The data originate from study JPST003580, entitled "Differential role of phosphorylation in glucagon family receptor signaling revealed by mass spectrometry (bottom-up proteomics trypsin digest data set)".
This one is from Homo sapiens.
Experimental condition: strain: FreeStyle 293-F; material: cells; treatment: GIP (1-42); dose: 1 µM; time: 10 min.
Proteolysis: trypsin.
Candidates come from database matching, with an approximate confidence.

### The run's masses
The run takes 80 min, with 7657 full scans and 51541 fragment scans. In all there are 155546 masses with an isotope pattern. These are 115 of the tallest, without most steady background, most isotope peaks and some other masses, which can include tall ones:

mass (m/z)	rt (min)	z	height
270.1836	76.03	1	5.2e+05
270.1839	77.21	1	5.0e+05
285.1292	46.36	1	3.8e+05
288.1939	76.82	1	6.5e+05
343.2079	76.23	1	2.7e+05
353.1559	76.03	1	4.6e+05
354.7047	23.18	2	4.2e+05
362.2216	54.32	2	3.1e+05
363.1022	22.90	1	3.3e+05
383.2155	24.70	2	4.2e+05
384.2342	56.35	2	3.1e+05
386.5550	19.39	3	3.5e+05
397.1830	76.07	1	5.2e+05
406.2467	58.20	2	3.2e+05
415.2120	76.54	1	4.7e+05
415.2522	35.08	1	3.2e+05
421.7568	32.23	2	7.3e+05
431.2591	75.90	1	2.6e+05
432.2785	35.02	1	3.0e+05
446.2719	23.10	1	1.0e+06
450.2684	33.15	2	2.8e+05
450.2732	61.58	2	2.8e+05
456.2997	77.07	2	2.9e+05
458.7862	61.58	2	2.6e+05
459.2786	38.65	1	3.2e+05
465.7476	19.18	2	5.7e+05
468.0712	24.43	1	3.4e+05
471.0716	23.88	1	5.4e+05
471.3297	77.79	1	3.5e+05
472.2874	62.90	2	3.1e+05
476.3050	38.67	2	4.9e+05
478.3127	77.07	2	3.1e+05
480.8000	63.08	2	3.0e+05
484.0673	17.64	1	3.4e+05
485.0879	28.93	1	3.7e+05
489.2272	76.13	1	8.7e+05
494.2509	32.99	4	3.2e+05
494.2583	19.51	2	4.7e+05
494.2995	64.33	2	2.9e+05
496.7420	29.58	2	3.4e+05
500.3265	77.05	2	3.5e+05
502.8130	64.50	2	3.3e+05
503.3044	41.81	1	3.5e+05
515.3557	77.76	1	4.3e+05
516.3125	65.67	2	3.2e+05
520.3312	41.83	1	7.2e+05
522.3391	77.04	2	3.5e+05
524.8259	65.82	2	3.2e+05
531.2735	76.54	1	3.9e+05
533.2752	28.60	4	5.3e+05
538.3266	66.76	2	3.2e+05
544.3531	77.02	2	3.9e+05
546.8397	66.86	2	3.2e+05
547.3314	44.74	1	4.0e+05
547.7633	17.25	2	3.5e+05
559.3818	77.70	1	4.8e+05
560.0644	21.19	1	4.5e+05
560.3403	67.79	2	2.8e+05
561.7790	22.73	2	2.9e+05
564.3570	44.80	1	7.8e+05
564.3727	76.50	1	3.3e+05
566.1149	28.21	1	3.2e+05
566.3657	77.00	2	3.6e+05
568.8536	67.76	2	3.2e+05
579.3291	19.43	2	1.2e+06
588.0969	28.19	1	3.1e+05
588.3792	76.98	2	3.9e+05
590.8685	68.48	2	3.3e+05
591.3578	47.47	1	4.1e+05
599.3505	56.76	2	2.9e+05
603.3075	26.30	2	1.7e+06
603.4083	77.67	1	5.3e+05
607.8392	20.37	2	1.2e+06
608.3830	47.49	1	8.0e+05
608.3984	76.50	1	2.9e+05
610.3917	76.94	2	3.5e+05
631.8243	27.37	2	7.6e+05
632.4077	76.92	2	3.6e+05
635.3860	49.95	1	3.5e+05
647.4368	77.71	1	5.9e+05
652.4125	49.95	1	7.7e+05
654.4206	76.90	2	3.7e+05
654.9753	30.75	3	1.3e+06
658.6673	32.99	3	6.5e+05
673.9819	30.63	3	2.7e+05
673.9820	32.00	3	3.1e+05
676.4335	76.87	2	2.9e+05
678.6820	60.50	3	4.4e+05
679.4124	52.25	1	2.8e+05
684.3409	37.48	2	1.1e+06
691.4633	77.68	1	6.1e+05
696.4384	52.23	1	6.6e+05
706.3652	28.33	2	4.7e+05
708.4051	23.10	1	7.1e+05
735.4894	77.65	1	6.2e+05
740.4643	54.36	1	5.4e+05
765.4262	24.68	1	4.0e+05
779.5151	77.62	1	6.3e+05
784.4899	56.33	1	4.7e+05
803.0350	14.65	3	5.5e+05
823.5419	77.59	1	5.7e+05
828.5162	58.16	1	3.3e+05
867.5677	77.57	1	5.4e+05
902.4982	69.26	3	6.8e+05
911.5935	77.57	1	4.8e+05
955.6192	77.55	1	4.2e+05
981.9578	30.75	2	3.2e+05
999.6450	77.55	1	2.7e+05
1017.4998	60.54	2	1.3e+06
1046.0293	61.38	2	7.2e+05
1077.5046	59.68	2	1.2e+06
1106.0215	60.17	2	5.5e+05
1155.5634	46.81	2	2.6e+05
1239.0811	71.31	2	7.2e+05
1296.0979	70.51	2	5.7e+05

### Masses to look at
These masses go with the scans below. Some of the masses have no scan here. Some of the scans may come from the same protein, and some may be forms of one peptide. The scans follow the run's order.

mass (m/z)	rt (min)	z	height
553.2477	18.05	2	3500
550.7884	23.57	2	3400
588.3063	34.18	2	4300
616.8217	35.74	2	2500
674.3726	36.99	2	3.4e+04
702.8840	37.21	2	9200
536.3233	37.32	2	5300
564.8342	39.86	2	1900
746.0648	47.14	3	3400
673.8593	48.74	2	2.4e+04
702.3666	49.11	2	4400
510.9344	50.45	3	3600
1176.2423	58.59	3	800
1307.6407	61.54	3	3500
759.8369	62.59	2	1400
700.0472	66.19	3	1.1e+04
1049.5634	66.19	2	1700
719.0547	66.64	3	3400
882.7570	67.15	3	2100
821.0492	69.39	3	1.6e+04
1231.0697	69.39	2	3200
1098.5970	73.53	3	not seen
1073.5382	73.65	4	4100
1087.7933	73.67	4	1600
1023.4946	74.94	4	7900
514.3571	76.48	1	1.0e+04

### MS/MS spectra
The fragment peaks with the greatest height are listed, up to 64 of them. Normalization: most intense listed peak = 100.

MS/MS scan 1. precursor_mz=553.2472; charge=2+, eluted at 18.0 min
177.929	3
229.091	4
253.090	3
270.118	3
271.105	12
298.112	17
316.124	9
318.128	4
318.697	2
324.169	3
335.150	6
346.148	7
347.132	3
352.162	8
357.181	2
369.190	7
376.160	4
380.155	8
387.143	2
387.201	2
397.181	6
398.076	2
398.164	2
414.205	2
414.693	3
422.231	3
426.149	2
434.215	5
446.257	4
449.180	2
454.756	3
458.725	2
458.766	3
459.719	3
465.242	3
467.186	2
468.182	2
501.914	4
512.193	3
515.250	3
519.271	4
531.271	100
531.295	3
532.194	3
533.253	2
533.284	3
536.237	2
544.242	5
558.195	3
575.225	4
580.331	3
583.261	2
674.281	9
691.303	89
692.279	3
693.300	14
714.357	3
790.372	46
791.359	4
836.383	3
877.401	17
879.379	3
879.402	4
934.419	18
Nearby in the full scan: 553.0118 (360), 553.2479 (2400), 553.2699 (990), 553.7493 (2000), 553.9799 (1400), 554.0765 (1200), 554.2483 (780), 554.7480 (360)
Likeliest peptide: [Carbamidomethyl]-GGGSVC[Carbamidomethyl]PVC[Carbamidomethyl]R (70%)
From: E3 ubiquitin-protein ligase TRIM21 (TRIM21, P19474), if the peptide is right
Fragment ions: 335.150 [y2]; 434.215 [y3]; 531.271 [y4]; 691.303 [y5]; 346.148 [y5++]; 790.372 [y6]; 877.401 [y7]; 934.419 [y8]; 229.091 [b3]; 316.124 [b4]; 575.225 [b6]; 318.128 [y2-NH3]; 674.281 [y5-NH3]; 298.112 [b4-H2O]; 397.181 [b5-H2O]; 544.242 [prec-H2O++]

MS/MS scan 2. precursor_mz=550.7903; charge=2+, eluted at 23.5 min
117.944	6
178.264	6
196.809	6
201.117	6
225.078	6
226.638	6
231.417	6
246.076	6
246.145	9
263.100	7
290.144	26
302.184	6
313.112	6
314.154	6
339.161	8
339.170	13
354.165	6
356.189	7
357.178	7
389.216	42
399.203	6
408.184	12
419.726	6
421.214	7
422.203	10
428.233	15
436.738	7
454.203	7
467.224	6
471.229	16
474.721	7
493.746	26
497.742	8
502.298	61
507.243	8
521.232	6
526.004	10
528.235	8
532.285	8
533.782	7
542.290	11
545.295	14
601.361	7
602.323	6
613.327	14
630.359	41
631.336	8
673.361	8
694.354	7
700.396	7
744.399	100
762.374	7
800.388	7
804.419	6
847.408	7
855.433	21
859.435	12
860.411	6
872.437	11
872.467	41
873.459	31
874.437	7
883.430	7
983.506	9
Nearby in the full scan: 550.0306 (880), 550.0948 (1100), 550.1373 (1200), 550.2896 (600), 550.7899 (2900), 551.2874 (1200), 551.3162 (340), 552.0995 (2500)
Likeliest peptide: EVQNQLVDR (99%)
From: Protein CIP2A (CIP2A, Q8TCG1)
Fragment ions: 290.144 [y2]; 389.216 [y3]; 502.298 [y4]; 630.359 [y5]; 744.399 [y6]; 872.467 [y7]; 436.738 [y7++]; 357.178 [b3]; 471.229 [b4]; 613.327 [y5-NH3]; 855.433 [y7-NH3]; 339.170 [b3-H2O]; 694.354 [b6-H2O]

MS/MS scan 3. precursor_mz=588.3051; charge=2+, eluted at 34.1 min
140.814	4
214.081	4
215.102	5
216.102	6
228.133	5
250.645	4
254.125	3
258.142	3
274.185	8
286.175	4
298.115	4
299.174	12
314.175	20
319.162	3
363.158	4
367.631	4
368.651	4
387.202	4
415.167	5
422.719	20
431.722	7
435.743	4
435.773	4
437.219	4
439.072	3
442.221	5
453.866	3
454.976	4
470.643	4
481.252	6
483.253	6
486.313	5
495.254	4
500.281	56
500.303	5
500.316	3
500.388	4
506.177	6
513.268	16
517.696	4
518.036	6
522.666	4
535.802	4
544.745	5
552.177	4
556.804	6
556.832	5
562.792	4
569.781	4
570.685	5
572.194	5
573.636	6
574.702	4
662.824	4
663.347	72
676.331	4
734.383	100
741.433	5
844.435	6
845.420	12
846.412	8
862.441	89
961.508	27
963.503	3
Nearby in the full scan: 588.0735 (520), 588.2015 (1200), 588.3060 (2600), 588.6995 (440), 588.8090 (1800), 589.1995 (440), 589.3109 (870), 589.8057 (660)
Likeliest peptide: DVVQAYPEVR (99%)
From: ATP-dependent RNA helicase A (DHX9, Q08211)
Fragment ions: 274.185 [y2]; 500.281 [y4]; 663.347 [y5]; 734.383 [y6]; 862.441 [y7]; 431.722 [y7++]; 961.508 [y8]; 481.252 [y8++]; 215.102 [b2]; 314.175 [b3]; 513.268 [b5]; 676.331 [b6]; 483.253 [y4-NH3]; 844.435 [y7-H2O]; 845.420 [y7-NH3]; 422.719 [y7-H2O++]; 495.254 [b5-H2O]; 286.175 [a3]; 228.133 [internal-VQ]

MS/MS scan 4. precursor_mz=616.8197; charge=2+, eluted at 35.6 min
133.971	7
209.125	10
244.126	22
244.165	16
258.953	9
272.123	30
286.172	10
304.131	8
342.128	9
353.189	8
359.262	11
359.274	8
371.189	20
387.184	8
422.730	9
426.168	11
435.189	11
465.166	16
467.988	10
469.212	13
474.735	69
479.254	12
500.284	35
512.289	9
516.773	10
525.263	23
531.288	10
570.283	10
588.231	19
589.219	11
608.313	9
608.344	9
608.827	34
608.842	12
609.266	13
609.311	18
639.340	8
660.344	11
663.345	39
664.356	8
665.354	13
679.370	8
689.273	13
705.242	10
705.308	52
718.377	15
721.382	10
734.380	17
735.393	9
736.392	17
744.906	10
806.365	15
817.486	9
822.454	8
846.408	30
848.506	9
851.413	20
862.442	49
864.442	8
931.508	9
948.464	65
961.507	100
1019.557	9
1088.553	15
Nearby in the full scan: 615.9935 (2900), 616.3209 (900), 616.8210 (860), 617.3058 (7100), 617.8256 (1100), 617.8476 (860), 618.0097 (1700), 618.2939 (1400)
Relative to scan 3, this peptide measures about 57.03 Da heavier. Shared peaks include that scan's y4, y5, y6, y7 and y8. Moved by the same mass: that scan's b2 to 272.123, b5 to 570.283.
Likeliest peptide: [Carbamidomethyl]-DVVQAYPEVR (60%); alternatively D[Carbamidomethyl]VVQAYPEVR (5%)
From: ATP-dependent RNA helicase A (DHX9, Q08211), if the peptide is right
Fragment ions, assuming the first: 500.284 [y4]; 663.345 [y5]; 734.380 [y6]; 862.442 [y7]; 961.507 [y8]; 272.123 [b2]; 371.189 [b3]; 570.283 [b5]; 244.126 [a2]

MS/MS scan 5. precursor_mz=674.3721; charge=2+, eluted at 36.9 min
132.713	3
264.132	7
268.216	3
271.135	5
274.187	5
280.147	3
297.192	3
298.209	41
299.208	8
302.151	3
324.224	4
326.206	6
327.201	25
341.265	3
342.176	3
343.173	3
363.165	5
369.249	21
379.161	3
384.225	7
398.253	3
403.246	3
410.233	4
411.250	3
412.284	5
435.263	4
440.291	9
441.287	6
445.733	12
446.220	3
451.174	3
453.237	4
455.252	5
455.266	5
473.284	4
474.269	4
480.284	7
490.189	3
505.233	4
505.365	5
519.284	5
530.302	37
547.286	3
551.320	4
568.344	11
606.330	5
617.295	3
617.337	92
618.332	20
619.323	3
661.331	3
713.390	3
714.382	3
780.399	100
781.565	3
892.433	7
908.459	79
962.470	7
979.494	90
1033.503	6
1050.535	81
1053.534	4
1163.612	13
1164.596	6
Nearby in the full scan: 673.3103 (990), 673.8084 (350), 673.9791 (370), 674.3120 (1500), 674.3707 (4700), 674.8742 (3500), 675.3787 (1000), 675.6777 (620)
Likeliest peptide: ALIAAQYSGAQVR (99%)
From: Elongation factor 1-gamma (EEF1G, P26641)
Fragment ions: 274.187 [y2]; 473.284 [y4]; 530.302 [y5]; 617.337 [y6]; 780.399 [y7]; 908.459 [y8]; 979.494 [y9]; 1050.535 [y10]; 1163.612 [y11]; 298.209 [b3]; 369.249 [b4]; 440.291 [b5]; 568.344 [b6]; 445.733 [y8-H2O++]; 446.220 [y8-NH3++]; 962.470 [y9-NH3]; 1033.503 [y10-NH3]; 551.320 [b6-NH3]; 713.390 [b7-H2O]; 714.382 [b7-NH3]; 363.165 [internal-AQY]; 379.161 [internal-QYS]; 384.225 [internal-IAAQ]

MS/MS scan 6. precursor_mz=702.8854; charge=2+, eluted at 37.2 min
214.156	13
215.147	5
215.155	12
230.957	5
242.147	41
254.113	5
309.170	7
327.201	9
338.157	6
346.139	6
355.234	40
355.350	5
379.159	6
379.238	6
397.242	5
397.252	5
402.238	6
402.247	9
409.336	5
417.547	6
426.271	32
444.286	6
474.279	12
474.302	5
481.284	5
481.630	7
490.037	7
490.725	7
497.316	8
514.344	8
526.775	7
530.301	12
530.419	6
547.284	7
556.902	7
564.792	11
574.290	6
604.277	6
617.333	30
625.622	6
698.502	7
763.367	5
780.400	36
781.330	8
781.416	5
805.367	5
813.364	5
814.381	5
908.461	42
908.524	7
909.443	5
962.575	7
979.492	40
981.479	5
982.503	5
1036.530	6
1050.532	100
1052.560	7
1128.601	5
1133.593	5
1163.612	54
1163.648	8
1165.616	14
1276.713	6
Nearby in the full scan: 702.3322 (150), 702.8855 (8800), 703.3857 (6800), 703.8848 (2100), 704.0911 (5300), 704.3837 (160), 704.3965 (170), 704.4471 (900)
Against scan 5, this peptide measures about 57.03 Da heavier. Shared peaks include scan 5's y5, y6, y7, y8, y9, y10 and y11. Shifted by that mass: scan 5's b3 to 355.234, b4 to 426.271, b5 to 497.316.
Likeliest peptide: [Carbamidomethyl]-ALIAAQYSGAQVR (85%)
From: Elongation factor 1-gamma (EEF1G, P26641)
Fragment ions: 402.247 [y3]; 530.301 [y5]; 617.333 [y6]; 309.170 [y6++]; 780.400 [y7]; 908.461 [y8]; 979.492 [y9]; 1050.532 [y10]; 1163.612 [y11]; 1276.713 [y12]; 242.147 [b2]; 355.234 [b3]; 426.271 [b4]; 497.316 [b5]; 763.367 [y7-NH3]; 214.156 [a2]; 379.159 [internal-QYS]

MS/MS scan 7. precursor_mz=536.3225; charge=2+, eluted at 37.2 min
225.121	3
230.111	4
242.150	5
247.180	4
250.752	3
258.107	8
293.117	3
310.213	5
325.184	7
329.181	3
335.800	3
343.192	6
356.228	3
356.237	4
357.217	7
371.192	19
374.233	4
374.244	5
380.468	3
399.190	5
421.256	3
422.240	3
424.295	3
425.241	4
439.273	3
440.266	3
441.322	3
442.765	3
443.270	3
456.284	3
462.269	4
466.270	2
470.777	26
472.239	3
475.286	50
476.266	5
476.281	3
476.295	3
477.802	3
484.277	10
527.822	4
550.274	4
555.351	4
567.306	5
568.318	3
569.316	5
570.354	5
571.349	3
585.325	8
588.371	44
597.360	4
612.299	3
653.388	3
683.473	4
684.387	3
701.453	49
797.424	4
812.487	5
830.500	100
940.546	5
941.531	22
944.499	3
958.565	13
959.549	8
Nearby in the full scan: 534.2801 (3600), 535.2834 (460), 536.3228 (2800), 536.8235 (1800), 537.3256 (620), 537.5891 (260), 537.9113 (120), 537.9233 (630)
Likeliest peptide: IQEILTQVK (99%)
From: Insulin-like growth factor 2 mRNA-binding protein 3 (IGF2BP3, O00425)
Fragment ions: 374.244 [y3]; 475.286 [y4]; 588.371 [y5]; 701.453 [y6]; 830.500 [y7]; 958.565 [y8]; 242.150 [b2]; 371.192 [b3]; 484.277 [b4]; 597.360 [b5]; 356.228 [y3-H2O]; 357.217 [y3-NH3]; 571.349 [y5-NH3]; 812.487 [y7-H2O]; 940.546 [y8-H2O]; 941.531 [y8-NH3]; 470.777 [y8-H2O++]; 225.121 [b2-NH3]; 466.270 [b4-H2O]; 456.284 [a4]; 258.107 [internal-QE]; 329.181 [internal-TQV]

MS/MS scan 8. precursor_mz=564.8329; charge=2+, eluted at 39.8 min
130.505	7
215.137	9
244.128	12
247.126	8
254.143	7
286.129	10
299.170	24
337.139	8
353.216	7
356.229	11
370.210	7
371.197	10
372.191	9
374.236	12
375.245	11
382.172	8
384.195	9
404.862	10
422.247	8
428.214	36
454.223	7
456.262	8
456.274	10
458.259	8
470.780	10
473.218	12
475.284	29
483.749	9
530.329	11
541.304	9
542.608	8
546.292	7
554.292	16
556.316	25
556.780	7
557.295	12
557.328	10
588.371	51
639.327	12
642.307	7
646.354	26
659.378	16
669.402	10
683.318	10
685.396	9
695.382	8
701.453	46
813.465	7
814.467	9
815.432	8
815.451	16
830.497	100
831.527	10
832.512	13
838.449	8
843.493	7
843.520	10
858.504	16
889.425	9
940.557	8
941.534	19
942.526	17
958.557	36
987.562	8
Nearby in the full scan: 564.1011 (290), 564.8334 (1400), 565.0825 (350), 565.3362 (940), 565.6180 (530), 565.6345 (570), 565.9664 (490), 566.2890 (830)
Compared with scan 7, this peptide measures about 57.02 Da heavier. The peaks in common include scan 7's y3, y4, y5, y6, y7 and y8. Shifted by that mass: scan 7's b2 to 299.170, b3 to 428.214, b4 to 541.304.
Likeliest peptide: [Carbamidomethyl]-IQEILTQVK (90%)
From: Insulin-like growth factor 2 mRNA-binding protein 3 (IGF2BP3, O00425)
Fragment ions: 374.236 [y3]; 475.284 [y4]; 588.371 [y5]; 701.453 [y6]; 830.497 [y7]; 958.557 [y8]; 299.170 [b2]; 428.214 [b3]; 541.304 [b4]; 356.229 [y3-H2O]; 458.259 [y4-NH3]; 813.465 [y7-NH3]; 940.557 [y8-H2O]; 941.534 [y8-NH3]; 470.780 [y8-H2O++]; 556.316 [prec-NH3++]; 215.137 [internal-LT]

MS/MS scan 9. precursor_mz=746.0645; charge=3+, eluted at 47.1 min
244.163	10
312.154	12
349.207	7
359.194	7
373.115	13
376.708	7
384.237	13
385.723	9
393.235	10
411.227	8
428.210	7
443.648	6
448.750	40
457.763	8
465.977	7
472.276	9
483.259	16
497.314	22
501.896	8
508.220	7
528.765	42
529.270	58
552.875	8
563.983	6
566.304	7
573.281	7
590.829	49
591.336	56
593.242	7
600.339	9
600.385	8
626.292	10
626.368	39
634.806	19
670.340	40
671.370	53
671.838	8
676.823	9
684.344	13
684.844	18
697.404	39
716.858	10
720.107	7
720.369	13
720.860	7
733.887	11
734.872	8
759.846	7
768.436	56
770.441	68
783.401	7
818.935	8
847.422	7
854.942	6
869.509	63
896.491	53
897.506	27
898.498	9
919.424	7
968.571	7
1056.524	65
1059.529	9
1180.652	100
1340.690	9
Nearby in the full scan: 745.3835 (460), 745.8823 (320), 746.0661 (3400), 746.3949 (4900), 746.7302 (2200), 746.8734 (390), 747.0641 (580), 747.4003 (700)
Likeliest peptide: RVQIEAAQC[Carbamidomethyl]PDVVVAQIDPK (99%)
From: Gem-associated protein 2 (GEMIN2, O14893)
Fragment ions: 244.163 [y2]; 359.194 [y3]; 472.276 [y4]; 600.339 [y5]; 671.370 [y6]; 770.441 [y7]; 385.723 [y7++]; 869.509 [y8]; 968.571 [y9]; 1180.652 [y11]; 590.829 [y11++]; 1340.690 [y12]; 734.872 [y13++]; 384.237 [b3]; 497.314 [b4]; 626.368 [b5]; 697.404 [b6]; 349.207 [b6++]; 768.436 [b7]; 896.491 [b8]; 448.750 [b8++]; 1056.524 [b9]; 528.765 [b9++]; 634.806 [b11++]; 684.344 [b12++]; 733.887 [b13++]; 783.401 [b14++]; 818.935 [b15++]; 626.292 [b11-NH3++]; 312.154 [internal-PDV]; 373.115 [internal-C[Carbamidomethyl]PD]; 411.227 [internal-PDVV]; 428.210 [internal-AQID]; 591.336 [y11++ isotope]; 684.844 [b12++ isotope]

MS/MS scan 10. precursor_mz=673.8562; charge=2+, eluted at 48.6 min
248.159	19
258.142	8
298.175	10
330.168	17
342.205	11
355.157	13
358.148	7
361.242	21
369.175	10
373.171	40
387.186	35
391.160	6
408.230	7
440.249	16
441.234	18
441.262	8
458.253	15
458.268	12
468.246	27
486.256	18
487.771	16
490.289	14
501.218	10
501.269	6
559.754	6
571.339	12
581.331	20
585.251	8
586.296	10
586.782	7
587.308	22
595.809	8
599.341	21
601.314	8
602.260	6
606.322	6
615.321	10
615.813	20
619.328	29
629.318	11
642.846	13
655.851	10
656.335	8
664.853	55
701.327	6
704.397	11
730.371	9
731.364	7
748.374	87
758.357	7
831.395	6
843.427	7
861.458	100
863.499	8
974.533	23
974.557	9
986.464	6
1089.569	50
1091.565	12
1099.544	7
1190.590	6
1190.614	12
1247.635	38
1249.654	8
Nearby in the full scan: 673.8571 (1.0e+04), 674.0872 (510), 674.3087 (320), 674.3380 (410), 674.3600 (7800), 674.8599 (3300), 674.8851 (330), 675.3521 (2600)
Likeliest peptide: VGTDLLEEEITK (99%)
From: Elongation factor 1-delta (EEF1D, P29692)
Fragment ions: 248.159 [y2]; 361.242 [y3]; 490.289 [y4]; 619.328 [y5]; 748.374 [y6]; 861.458 [y7]; 974.533 [y8]; 487.771 [y8++]; 1089.569 [y9]; 1190.614 [y10]; 595.809 [y10++]; 1247.635 [y11]; 258.142 [b3]; 373.171 [b4]; 486.256 [b5]; 599.341 [b6]; 986.464 [b9]; 1099.544 [b10]; 601.314 [y5-H2O]; 730.371 [y6-H2O]; 587.308 [y10-NH3++]; 615.321 [y11-H2O++]; 615.813 [y11-NH3++]; 355.157 [b4-H2O]; 468.246 [b5-H2O]; 581.331 [b6-H2O]; 571.339 [a6]; 664.853 [prec-H2O++]; 330.168 [internal-TDL]; 387.186 [internal-GTDL]; 501.218 [internal-LEEE]

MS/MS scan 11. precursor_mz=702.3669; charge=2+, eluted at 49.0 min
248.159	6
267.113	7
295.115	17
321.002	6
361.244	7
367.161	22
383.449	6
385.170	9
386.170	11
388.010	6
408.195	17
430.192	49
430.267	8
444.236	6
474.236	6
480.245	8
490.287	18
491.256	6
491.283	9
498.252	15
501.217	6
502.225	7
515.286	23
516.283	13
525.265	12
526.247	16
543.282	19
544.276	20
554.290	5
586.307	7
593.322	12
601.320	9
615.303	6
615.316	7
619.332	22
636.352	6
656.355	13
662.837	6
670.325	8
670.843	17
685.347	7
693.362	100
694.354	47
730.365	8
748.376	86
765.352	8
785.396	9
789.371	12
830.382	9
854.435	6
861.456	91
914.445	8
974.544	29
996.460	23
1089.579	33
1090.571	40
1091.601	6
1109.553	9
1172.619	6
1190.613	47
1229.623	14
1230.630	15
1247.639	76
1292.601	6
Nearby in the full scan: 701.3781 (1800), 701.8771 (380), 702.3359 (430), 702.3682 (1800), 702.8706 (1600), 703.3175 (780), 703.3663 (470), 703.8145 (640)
Compared with scan 10, the neutral mass is about 57.02 Da heavier. Shared peaks include scan 10's y4, y5, y6, y7, y8, y9, y10 and y11. Shifted by that mass: that scan's b4 to 430.192, b5 to 543.282, b6 to 656.355.
Likeliest peptide: [Carbamidomethyl]-VGTDLLEEEITK (80%)
From: Elongation factor 1-delta (EEF1D, P29692), if the peptide is right
Fragment ions: 248.159 [y2]; 361.244 [y3]; 490.287 [y4]; 619.332 [y5]; 748.376 [y6]; 861.456 [y7]; 974.544 [y8]; 1089.579 [y9]; 1190.613 [y10]; 1247.639 [y11]; 430.192 [b4]; 543.282 [b5]; 656.355 [b6]; 785.396 [b7]; 914.445 [b8]; 601.320 [y5-H2O]; 730.365 [y6-H2O]; 1172.619 [y10-H2O]; 1229.623 [y11-H2O]; 1230.630 [y11-NH3]; 615.316 [y11-H2O++]; 525.265 [b5-H2O]; 693.362 [prec-H2O++]; 501.217 [internal-LEEE]

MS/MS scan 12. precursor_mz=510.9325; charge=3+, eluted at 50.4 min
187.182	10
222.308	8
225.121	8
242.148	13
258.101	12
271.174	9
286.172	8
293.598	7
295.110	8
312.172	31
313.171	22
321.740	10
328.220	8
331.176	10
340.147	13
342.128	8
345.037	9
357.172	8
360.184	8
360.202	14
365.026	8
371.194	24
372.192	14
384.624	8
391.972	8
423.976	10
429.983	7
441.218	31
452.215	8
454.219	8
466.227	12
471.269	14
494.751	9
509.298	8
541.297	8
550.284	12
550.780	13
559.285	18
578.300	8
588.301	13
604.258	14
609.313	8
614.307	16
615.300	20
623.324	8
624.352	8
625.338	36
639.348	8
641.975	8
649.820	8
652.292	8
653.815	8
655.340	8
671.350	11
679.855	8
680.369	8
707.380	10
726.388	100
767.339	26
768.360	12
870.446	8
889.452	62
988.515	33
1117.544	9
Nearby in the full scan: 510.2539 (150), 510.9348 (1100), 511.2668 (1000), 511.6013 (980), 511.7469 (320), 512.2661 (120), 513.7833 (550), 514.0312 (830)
Likeliest peptide: TALQEVYTLAEHR (99%)
From: Importin-8 (IPO8, O15397)
Fragment ions: 312.172 [y2]; 441.218 [y3]; 625.338 [y5]; 313.171 [y5++]; 726.388 [y6]; 889.452 [y7]; 988.515 [y8]; 1117.544 [y9]; 559.285 [y9++]; 623.324 [y10++]; 679.855 [y11++]; 286.172 [b3]; 550.284 [y9-H2O++]; 550.780 [y9-NH3++]; 614.307 [y10-H2O++]; 671.350 [y11-NH3++]; 242.148 [internal-LQ]; 357.172 [internal-QEV]

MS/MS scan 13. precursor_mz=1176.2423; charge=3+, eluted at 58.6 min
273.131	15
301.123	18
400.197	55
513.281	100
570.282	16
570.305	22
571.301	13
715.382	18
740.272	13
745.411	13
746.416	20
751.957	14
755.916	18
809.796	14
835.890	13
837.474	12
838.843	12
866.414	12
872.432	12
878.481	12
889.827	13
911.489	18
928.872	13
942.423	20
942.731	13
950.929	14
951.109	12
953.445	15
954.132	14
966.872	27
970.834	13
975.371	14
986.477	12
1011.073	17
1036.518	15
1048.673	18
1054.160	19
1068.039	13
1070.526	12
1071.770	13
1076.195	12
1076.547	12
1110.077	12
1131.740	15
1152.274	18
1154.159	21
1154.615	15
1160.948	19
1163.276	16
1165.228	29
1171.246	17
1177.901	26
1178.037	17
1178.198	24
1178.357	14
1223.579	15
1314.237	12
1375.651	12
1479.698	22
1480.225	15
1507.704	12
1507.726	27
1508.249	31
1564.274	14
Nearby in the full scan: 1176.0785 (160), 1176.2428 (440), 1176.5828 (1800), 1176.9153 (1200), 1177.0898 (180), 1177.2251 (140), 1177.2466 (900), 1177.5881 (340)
Likeliest peptide: [Carbamidomethyl]-GWVLGPNNYYSFASQQQKPEDTTIPSTELAK (40%)
From: 26S proteasome non-ATPase regulatory subunit 8 (PSMD8, P48556), if the peptide is right
Fragment ions: 745.411 [y7]; 1036.518 [y19++]; 1110.077 [y20++]; 1507.726 [y27++]; 1564.274 [y28++]; 400.197 [b3]; 513.281 [b4]; 570.305 [b5]; 273.131 [a2]

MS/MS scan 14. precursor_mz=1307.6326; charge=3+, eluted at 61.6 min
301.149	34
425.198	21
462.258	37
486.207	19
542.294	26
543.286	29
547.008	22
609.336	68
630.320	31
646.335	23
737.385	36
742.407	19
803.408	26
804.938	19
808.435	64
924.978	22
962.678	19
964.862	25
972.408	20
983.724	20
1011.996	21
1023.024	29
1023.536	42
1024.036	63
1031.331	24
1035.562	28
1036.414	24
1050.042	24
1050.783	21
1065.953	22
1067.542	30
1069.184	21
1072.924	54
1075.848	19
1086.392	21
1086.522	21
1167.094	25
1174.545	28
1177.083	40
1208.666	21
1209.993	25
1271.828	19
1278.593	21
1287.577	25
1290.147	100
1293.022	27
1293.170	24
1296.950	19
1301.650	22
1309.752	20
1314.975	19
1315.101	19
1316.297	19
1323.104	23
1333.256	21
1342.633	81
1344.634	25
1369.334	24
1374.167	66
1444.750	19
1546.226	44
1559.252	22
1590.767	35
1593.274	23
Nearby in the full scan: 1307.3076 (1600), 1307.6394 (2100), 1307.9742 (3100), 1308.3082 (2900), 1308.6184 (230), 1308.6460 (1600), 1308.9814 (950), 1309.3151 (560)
Likeliest peptide: QSVNISLSGC[Carbamidomethyl]QPAPEGYSPTLQ[Deamidated]WQQQQVAQFSTVR (35%); alternatively QSVNISLSGC[Carbamidomethyl]QPAPEGYSPTLQWQ[Deamidated]QQQVAQFSTVR (15%); alternatively QSVNISLSGC[Carbamidomethyl]QPAPEGYSPTLQWQQQ[Deamidated]QVAQFSTVR (15%); alternatively QSVNISLSGC[Carbamidomethyl]QPAPEGYSPTLQWQQ[Deamidated]QQVAQFSTVR (15%)
From: Gem-associated protein 2 (GEMIN2, O14893)
Fragment ions, assuming the first: 609.336 [y5]; 737.385 [y6]; 808.435 [y7]; 1035.562 [y9]; 646.335 [y11++]; 803.408 [y13++]; 1023.536 [y17++]; 1177.083 [y20++]; 1290.147 [y22++]; 1374.167 [y24++]; 542.294 [b5]; 742.407 [b7]; 1174.545 [b11]; 1342.633 [b13]; 1301.650 [prec-H2O+++]; 301.149 [internal-SVN]; 1024.036 [y17++ isotope]

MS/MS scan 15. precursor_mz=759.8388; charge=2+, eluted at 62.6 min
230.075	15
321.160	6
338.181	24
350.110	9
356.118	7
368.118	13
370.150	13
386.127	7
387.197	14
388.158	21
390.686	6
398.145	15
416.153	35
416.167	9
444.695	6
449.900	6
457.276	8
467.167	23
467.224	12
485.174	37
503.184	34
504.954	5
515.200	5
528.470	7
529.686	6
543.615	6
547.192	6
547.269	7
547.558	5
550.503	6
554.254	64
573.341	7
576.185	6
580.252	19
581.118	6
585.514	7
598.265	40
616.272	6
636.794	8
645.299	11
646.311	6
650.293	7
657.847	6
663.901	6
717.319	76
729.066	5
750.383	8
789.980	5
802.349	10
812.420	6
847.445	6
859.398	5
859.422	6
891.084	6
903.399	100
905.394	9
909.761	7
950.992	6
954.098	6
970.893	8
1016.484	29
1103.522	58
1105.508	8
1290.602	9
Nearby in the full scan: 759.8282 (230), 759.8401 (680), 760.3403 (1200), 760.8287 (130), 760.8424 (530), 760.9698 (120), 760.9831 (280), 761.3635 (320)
Likeliest peptide: [Carbamidomethyl]-DGWSLWYSEYR (75%)
From: Elongation factor 1-gamma (EEF1G, P26641), if the peptide is right
Fragment ions: 338.181 [y2]; 467.224 [y3]; 554.254 [y4]; 717.319 [y5]; 903.399 [y6]; 1016.484 [y7]; 1103.522 [y8]; 645.299 [y9++]; 230.075 [b2]; 416.153 [b3]; 503.184 [b4]; 616.272 [b5]; 802.349 [b6]; 321.160 [y2-NH3]; 636.794 [y9-NH3++]; 398.145 [b3-H2O]; 485.174 [b4-H2O]; 598.265 [b5-H2O]; 388.158 [a3]

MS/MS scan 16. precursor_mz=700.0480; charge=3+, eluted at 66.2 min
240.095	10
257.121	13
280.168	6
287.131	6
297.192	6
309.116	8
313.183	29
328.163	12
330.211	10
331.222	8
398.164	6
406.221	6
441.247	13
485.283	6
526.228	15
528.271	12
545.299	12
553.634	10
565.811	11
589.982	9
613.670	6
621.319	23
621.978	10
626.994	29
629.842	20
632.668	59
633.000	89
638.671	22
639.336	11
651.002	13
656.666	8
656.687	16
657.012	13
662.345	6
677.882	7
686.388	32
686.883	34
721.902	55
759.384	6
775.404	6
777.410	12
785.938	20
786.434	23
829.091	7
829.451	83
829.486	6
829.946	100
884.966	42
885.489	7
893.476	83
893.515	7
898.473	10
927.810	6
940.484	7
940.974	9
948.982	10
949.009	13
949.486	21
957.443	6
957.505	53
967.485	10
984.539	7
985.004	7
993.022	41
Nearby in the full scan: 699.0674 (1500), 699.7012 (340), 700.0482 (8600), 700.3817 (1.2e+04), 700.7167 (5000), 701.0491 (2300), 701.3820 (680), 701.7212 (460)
Likeliest peptide: LAQQSQALQELISELDRR (99%)
From: E3 ubiquitin-protein ligase TRIM21 (TRIM21, P19474)
Fragment ions: 331.222 [y2]; 280.168 [y4++]; 775.404 [y6]; 565.811 [y9++]; 629.842 [y10++]; 686.388 [y11++]; 721.902 [y12++]; 785.938 [y13++]; 829.451 [y14++]; 893.476 [y15++]; 957.505 [y16++]; 638.671 [y16+++]; 993.022 [y17++]; 313.183 [b3]; 441.247 [b4]; 528.271 [b5]; 984.539 [y8-NH3]; 621.319 [y10-NH3++]; 777.410 [y13-NH3++]; 884.966 [y15-NH3++]; 948.982 [y16-NH3++]; 328.163 [internal-AQQ]; 786.434 [y13++ isotope]; 829.946 [y14++ isotope]; 949.486 [y16-NH3++ isotope]

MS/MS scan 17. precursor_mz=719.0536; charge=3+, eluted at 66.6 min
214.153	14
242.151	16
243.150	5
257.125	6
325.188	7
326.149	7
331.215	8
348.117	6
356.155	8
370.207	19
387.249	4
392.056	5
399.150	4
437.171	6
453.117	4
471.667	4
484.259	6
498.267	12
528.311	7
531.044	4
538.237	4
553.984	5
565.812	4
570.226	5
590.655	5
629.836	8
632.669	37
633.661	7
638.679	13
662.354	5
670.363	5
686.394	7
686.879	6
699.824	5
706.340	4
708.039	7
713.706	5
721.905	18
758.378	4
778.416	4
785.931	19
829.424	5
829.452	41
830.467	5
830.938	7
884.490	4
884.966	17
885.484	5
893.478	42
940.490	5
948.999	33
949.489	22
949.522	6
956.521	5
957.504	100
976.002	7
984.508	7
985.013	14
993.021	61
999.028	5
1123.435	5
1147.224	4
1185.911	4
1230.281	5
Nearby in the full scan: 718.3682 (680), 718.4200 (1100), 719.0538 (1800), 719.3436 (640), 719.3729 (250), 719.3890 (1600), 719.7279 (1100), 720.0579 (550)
Compared with scan 16, the neutral mass is about 57.02 Da heavier. Recurring here: that scan's y10++, y11++, y12++, y13++, y14++, y15++, y16++ and y17++. Moved by the same mass: that scan's b3 to 370.207, b4 to 498.267.
Likeliest peptide: [Carbamidomethyl]-LAQQSQALQELISELDRR (85%)
From: E3 ubiquitin-protein ligase TRIM21 (TRIM21, P19474)
Fragment ions: 331.215 [y2]; 565.812 [y9++]; 629.836 [y10++]; 686.394 [y11++]; 721.905 [y12++]; 785.931 [y13++]; 829.452 [y14++]; 893.478 [y15++]; 957.504 [y16++]; 993.021 [y17++]; 662.354 [y17+++]; 242.151 [b2]; 370.207 [b3]; 498.267 [b4]; 670.363 [y5-H2O]; 758.378 [y6-NH3]; 884.966 [y15-NH3++]; 948.999 [y16-NH3++]; 984.508 [y17-NH3++]; 214.153 [a2]; 257.125 [internal-QQ]; 985.013 [y17-NH3++ isotope]

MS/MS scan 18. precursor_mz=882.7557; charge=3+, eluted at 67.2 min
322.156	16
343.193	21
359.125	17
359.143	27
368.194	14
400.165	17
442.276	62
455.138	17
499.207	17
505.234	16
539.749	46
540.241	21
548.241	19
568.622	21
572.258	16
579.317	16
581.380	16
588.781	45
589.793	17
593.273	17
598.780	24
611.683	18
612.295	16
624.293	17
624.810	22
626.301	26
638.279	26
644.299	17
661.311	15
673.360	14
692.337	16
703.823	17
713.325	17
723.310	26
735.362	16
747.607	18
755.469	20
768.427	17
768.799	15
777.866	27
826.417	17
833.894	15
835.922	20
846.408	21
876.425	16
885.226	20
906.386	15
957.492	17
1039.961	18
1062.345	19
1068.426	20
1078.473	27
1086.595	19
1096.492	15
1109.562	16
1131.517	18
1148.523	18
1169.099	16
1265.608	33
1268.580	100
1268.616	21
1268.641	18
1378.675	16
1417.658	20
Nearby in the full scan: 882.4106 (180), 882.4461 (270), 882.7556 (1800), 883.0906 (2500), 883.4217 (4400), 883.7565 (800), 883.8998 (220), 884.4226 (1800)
Likeliest peptide: no confident match

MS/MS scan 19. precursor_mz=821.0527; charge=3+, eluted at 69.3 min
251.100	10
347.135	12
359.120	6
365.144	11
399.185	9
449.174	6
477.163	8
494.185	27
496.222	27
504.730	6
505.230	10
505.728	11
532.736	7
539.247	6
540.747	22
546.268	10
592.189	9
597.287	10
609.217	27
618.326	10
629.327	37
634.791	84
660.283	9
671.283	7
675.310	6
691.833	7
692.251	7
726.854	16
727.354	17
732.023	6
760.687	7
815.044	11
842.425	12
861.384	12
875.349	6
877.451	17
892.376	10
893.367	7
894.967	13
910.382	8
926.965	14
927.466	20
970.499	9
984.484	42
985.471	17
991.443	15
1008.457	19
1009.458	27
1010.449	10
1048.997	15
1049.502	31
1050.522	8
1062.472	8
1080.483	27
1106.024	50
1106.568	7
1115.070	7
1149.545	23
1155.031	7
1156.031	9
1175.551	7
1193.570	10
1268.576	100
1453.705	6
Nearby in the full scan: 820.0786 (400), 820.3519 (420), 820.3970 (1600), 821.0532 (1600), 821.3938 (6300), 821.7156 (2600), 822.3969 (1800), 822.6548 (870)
Likeliest peptide: YSNEDTLSVALPYFWEHFDK (99%)
From: Elongation factor 1-gamma (EEF1G, P26641)
Fragment ions: 546.268 [y4]; 675.310 [y5]; 861.384 [y6]; 1008.457 [y7]; 504.730 [y7++]; 1268.576 [y9]; 634.791 [y9++]; 726.854 [y11++]; 926.965 [y15++]; 984.484 [y16++]; 1048.997 [y17++]; 1106.024 [y18++]; 1149.545 [y19++]; 251.100 [b2]; 365.144 [b3]; 494.185 [b4]; 609.217 [b5]; 910.382 [b8]; 1009.458 [b9]; 1080.483 [b10]; 1193.570 [b11]; 1453.705 [b13]; 496.222 [y7-NH3++]; 347.135 [b3-H2O]; 477.163 [b4-NH3]; 592.189 [b5-NH3]; 692.251 [b6-H2O]; 892.376 [b8-H2O]; 893.367 [b8-NH3]; 991.443 [b9-H2O]; 1062.472 [b10-H2O]; 1175.551 [b11-H2O]; 815.044 [prec-H2O+++]; 359.120 [internal-NED]; 727.354 [y11++ isotope]; 927.466 [y15++ isotope]; 1049.502 [y17++ isotope]

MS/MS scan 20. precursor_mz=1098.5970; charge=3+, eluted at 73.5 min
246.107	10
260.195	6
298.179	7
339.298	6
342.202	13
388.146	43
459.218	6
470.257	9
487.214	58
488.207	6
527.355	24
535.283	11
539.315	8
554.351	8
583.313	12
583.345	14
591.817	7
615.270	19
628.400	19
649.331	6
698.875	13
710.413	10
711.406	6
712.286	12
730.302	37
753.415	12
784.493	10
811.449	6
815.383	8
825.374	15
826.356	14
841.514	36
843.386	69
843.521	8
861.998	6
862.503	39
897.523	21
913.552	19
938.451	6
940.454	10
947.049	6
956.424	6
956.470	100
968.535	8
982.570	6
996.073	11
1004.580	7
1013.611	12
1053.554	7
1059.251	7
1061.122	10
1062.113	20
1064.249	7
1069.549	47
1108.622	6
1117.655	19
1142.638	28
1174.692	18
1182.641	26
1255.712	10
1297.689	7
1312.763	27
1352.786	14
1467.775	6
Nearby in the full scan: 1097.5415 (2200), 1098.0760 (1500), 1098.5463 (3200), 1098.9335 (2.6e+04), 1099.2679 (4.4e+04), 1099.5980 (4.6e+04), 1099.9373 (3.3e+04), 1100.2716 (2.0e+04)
Likeliest peptide: [Carbamidomethyl]-SENVQDLLLLDVTPLSLGIETAGGVMTPLIK (40%)
From: Heat shock-related 70 kDa protein 2 (HSPA2, P54652), if the peptide is right
Fragment ions: 260.195 [y2]; 388.146 [b3]; 487.214 [b4]; 615.270 [b5]; 730.302 [b6]; 843.386 [b7]; 956.470 [b8]; 1069.549 [b9]; 1182.641 [b10]; 554.351 [y5-NH3]; 897.523 [y9-H2O]; 712.286 [b6-H2O]; 825.374 [b7-H2O]; 826.356 [b7-NH3]; 938.451 [b8-H2O]; 246.107 [a2]; 459.218 [a4]; 342.202 [internal-DLL]

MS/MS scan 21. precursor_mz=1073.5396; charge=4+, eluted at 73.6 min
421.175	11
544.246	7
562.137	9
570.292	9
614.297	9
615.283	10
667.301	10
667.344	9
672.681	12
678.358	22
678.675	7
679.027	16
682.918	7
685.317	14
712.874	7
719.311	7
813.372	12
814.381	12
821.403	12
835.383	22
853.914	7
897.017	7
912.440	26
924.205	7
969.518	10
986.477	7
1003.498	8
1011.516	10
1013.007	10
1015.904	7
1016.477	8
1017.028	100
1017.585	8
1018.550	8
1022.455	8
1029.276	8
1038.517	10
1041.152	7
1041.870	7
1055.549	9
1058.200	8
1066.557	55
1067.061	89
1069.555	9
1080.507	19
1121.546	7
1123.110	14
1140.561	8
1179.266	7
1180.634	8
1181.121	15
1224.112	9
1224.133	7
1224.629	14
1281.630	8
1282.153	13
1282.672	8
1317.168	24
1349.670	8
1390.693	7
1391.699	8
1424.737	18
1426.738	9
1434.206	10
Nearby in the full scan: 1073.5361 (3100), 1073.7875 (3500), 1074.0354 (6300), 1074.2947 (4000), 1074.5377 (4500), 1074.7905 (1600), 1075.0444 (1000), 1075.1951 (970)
Likeliest peptide: GSTPEAAAQVVQWVSFADSDIVPPASTWVFPTLGIMHHNK (90%)
From: Elongation factor 1-gamma (EEF1G, P26641)
Fragment ions: 1017.028 [y18++]; 678.358 [y18+++]; 1066.557 [y19++]; 1123.110 [y20++]; 1180.634 [y21++]; 1224.133 [y22++]; 1281.630 [y23++]; 1317.168 [y24++]; 1390.693 [y25++]; 1434.206 [y26++]; 685.317 [b8]; 813.372 [b9]; 912.440 [b10]; 1011.516 [b11]; 1424.737 [b14]; 667.301 [b8-H2O]; 1121.546 [b12-H2O]; 421.175 [internal-SFAD]; 814.381 [b9 isotope]; 1067.061 [y19++ isotope]; 1224.629 [y22++ isotope]

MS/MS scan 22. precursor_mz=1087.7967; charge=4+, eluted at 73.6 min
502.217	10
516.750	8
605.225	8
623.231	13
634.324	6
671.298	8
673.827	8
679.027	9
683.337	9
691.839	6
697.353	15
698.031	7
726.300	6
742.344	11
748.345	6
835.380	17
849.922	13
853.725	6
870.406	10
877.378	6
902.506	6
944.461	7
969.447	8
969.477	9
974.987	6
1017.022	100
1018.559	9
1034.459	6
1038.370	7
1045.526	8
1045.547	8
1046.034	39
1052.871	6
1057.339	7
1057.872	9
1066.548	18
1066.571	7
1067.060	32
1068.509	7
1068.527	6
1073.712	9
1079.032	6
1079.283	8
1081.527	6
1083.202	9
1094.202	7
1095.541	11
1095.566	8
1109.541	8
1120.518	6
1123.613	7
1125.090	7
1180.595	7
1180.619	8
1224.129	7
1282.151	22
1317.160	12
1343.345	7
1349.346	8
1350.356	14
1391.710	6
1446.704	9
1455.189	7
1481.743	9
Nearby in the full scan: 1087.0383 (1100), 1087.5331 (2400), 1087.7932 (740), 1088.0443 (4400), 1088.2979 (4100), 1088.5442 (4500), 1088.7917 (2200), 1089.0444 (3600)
Likeliest peptide: [Carbamidomethyl]-GSTPEAAAQVVQWVSFADSDIVPPASTWVFPTLGIMHHNK (35%)
From: Elongation factor 1-gamma (EEF1G, P26641), if the peptide is right
Fragment ions: 1017.022 [y18++]; 1066.548 [y19++]; 1180.619 [y21++]; 1224.129 [y22++]; 1317.160 [y24++]; 1094.202 [y29+++]; 1349.346 [y37+++]; 671.298 [b7]; 742.344 [b8]; 870.406 [b9]; 969.477 [b10]; 1068.527 [b11]; 1481.743 [b14]

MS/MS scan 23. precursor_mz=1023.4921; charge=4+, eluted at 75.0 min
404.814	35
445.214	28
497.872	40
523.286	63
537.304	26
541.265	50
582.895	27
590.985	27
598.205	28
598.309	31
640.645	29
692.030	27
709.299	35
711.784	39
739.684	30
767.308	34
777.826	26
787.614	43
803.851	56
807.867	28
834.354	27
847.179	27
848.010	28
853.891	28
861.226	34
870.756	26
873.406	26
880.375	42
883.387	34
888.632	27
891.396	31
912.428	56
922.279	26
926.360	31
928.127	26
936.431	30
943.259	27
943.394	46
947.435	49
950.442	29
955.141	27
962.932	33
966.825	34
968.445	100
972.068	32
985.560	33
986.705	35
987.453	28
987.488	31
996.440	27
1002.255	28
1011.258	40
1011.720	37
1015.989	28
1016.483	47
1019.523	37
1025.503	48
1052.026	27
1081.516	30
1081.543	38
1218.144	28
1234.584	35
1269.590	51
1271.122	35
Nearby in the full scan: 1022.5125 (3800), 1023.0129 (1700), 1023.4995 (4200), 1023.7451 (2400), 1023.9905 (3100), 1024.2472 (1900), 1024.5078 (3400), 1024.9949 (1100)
Likeliest peptide: no reliable match

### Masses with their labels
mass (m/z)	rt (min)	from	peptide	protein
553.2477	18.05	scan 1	[Carbamidomethyl]-GGGSVC[Carbamidomethyl]PVC[Carbamidomethyl]R (uncertain)	TRIM21, if the peptide is right
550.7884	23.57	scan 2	EVQNQLVDR	CIP2A
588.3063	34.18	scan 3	DVVQAYPEVR	DHX9
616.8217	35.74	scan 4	[Carbamidomethyl]-DVVQAYPEVR (uncertain)	DHX9, if the peptide is right
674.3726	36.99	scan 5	ALIAAQYSGAQVR	EEF1G
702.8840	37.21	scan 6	[Carbamidomethyl]-ALIAAQYSGAQVR	EEF1G
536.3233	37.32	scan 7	IQEILTQVK	IGF2BP3
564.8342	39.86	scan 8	[Carbamidomethyl]-IQEILTQVK	IGF2BP3
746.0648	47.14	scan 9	RVQIEAAQC[Carbamidomethyl]PDVVVAQIDPK	GEMIN2
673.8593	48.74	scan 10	VGTDLLEEEITK	EEF1D
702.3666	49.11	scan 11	[Carbamidomethyl]-VGTDLLEEEITK (uncertain)	EEF1D, if the peptide is right
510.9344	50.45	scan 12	TALQEVYTLAEHR	IPO8
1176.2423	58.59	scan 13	[Carbamidomethyl]-GWVLGPNNYYSFASQQQKPEDTTIPSTELAK (only a guess)	PSMD8, if the peptide is right
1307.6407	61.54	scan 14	QSVNISLSGC[Carbamidomethyl]QPAPEGYSPTLQ[Deamidated]WQQQQVAQFSTVR (site uncertain)	GEMIN2
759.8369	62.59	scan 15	[Carbamidomethyl]-DGWSLWYSEYR (uncertain)	EEF1G, if the peptide is right
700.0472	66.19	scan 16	LAQQSQALQELISELDRR	TRIM21
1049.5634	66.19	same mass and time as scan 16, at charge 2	LAQQSQALQELISELDRR	TRIM21
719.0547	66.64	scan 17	[Carbamidomethyl]-LAQQSQALQELISELDRR	TRIM21
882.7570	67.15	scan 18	unknown	-
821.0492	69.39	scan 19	YSNEDTLSVALPYFWEHFDK	EEF1G
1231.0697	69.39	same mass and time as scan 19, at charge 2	YSNEDTLSVALPYFWEHFDK	EEF1G
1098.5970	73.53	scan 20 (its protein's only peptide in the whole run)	[Carbamidomethyl]-SENVQDLLLLDVTPLSLGIETAGGVMTPLIK (only a guess)	HSPA2, if the peptide is right (rests on one peptide)
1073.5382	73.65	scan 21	GSTPEAAAQVVQWVSFADSDIVPPASTWVFPTLGIMHHNK	EEF1G
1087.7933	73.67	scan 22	[Carbamidomethyl]-GSTPEAAAQVVQWVSFADSDIVPPASTWVFPTLGIMHHNK (only a guess)	EEF1G, if the peptide is right
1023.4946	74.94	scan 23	unknown	-
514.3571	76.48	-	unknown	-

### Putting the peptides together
- Scans 5, 6, 19 and 21: 3 peptides of Elongation factor 1-gamma (EEF1G, P26641). These scans cover residues 18-30, 86-125 and 297-316 of its 437 residues. Scans 15 and 22 may belong here too.
- Scans 9 and 14: 2 peptides of Gem-associated protein 2 (GEMIN2, O14893). These scans cover residues 55-74 and 80-114 of its 280 residues.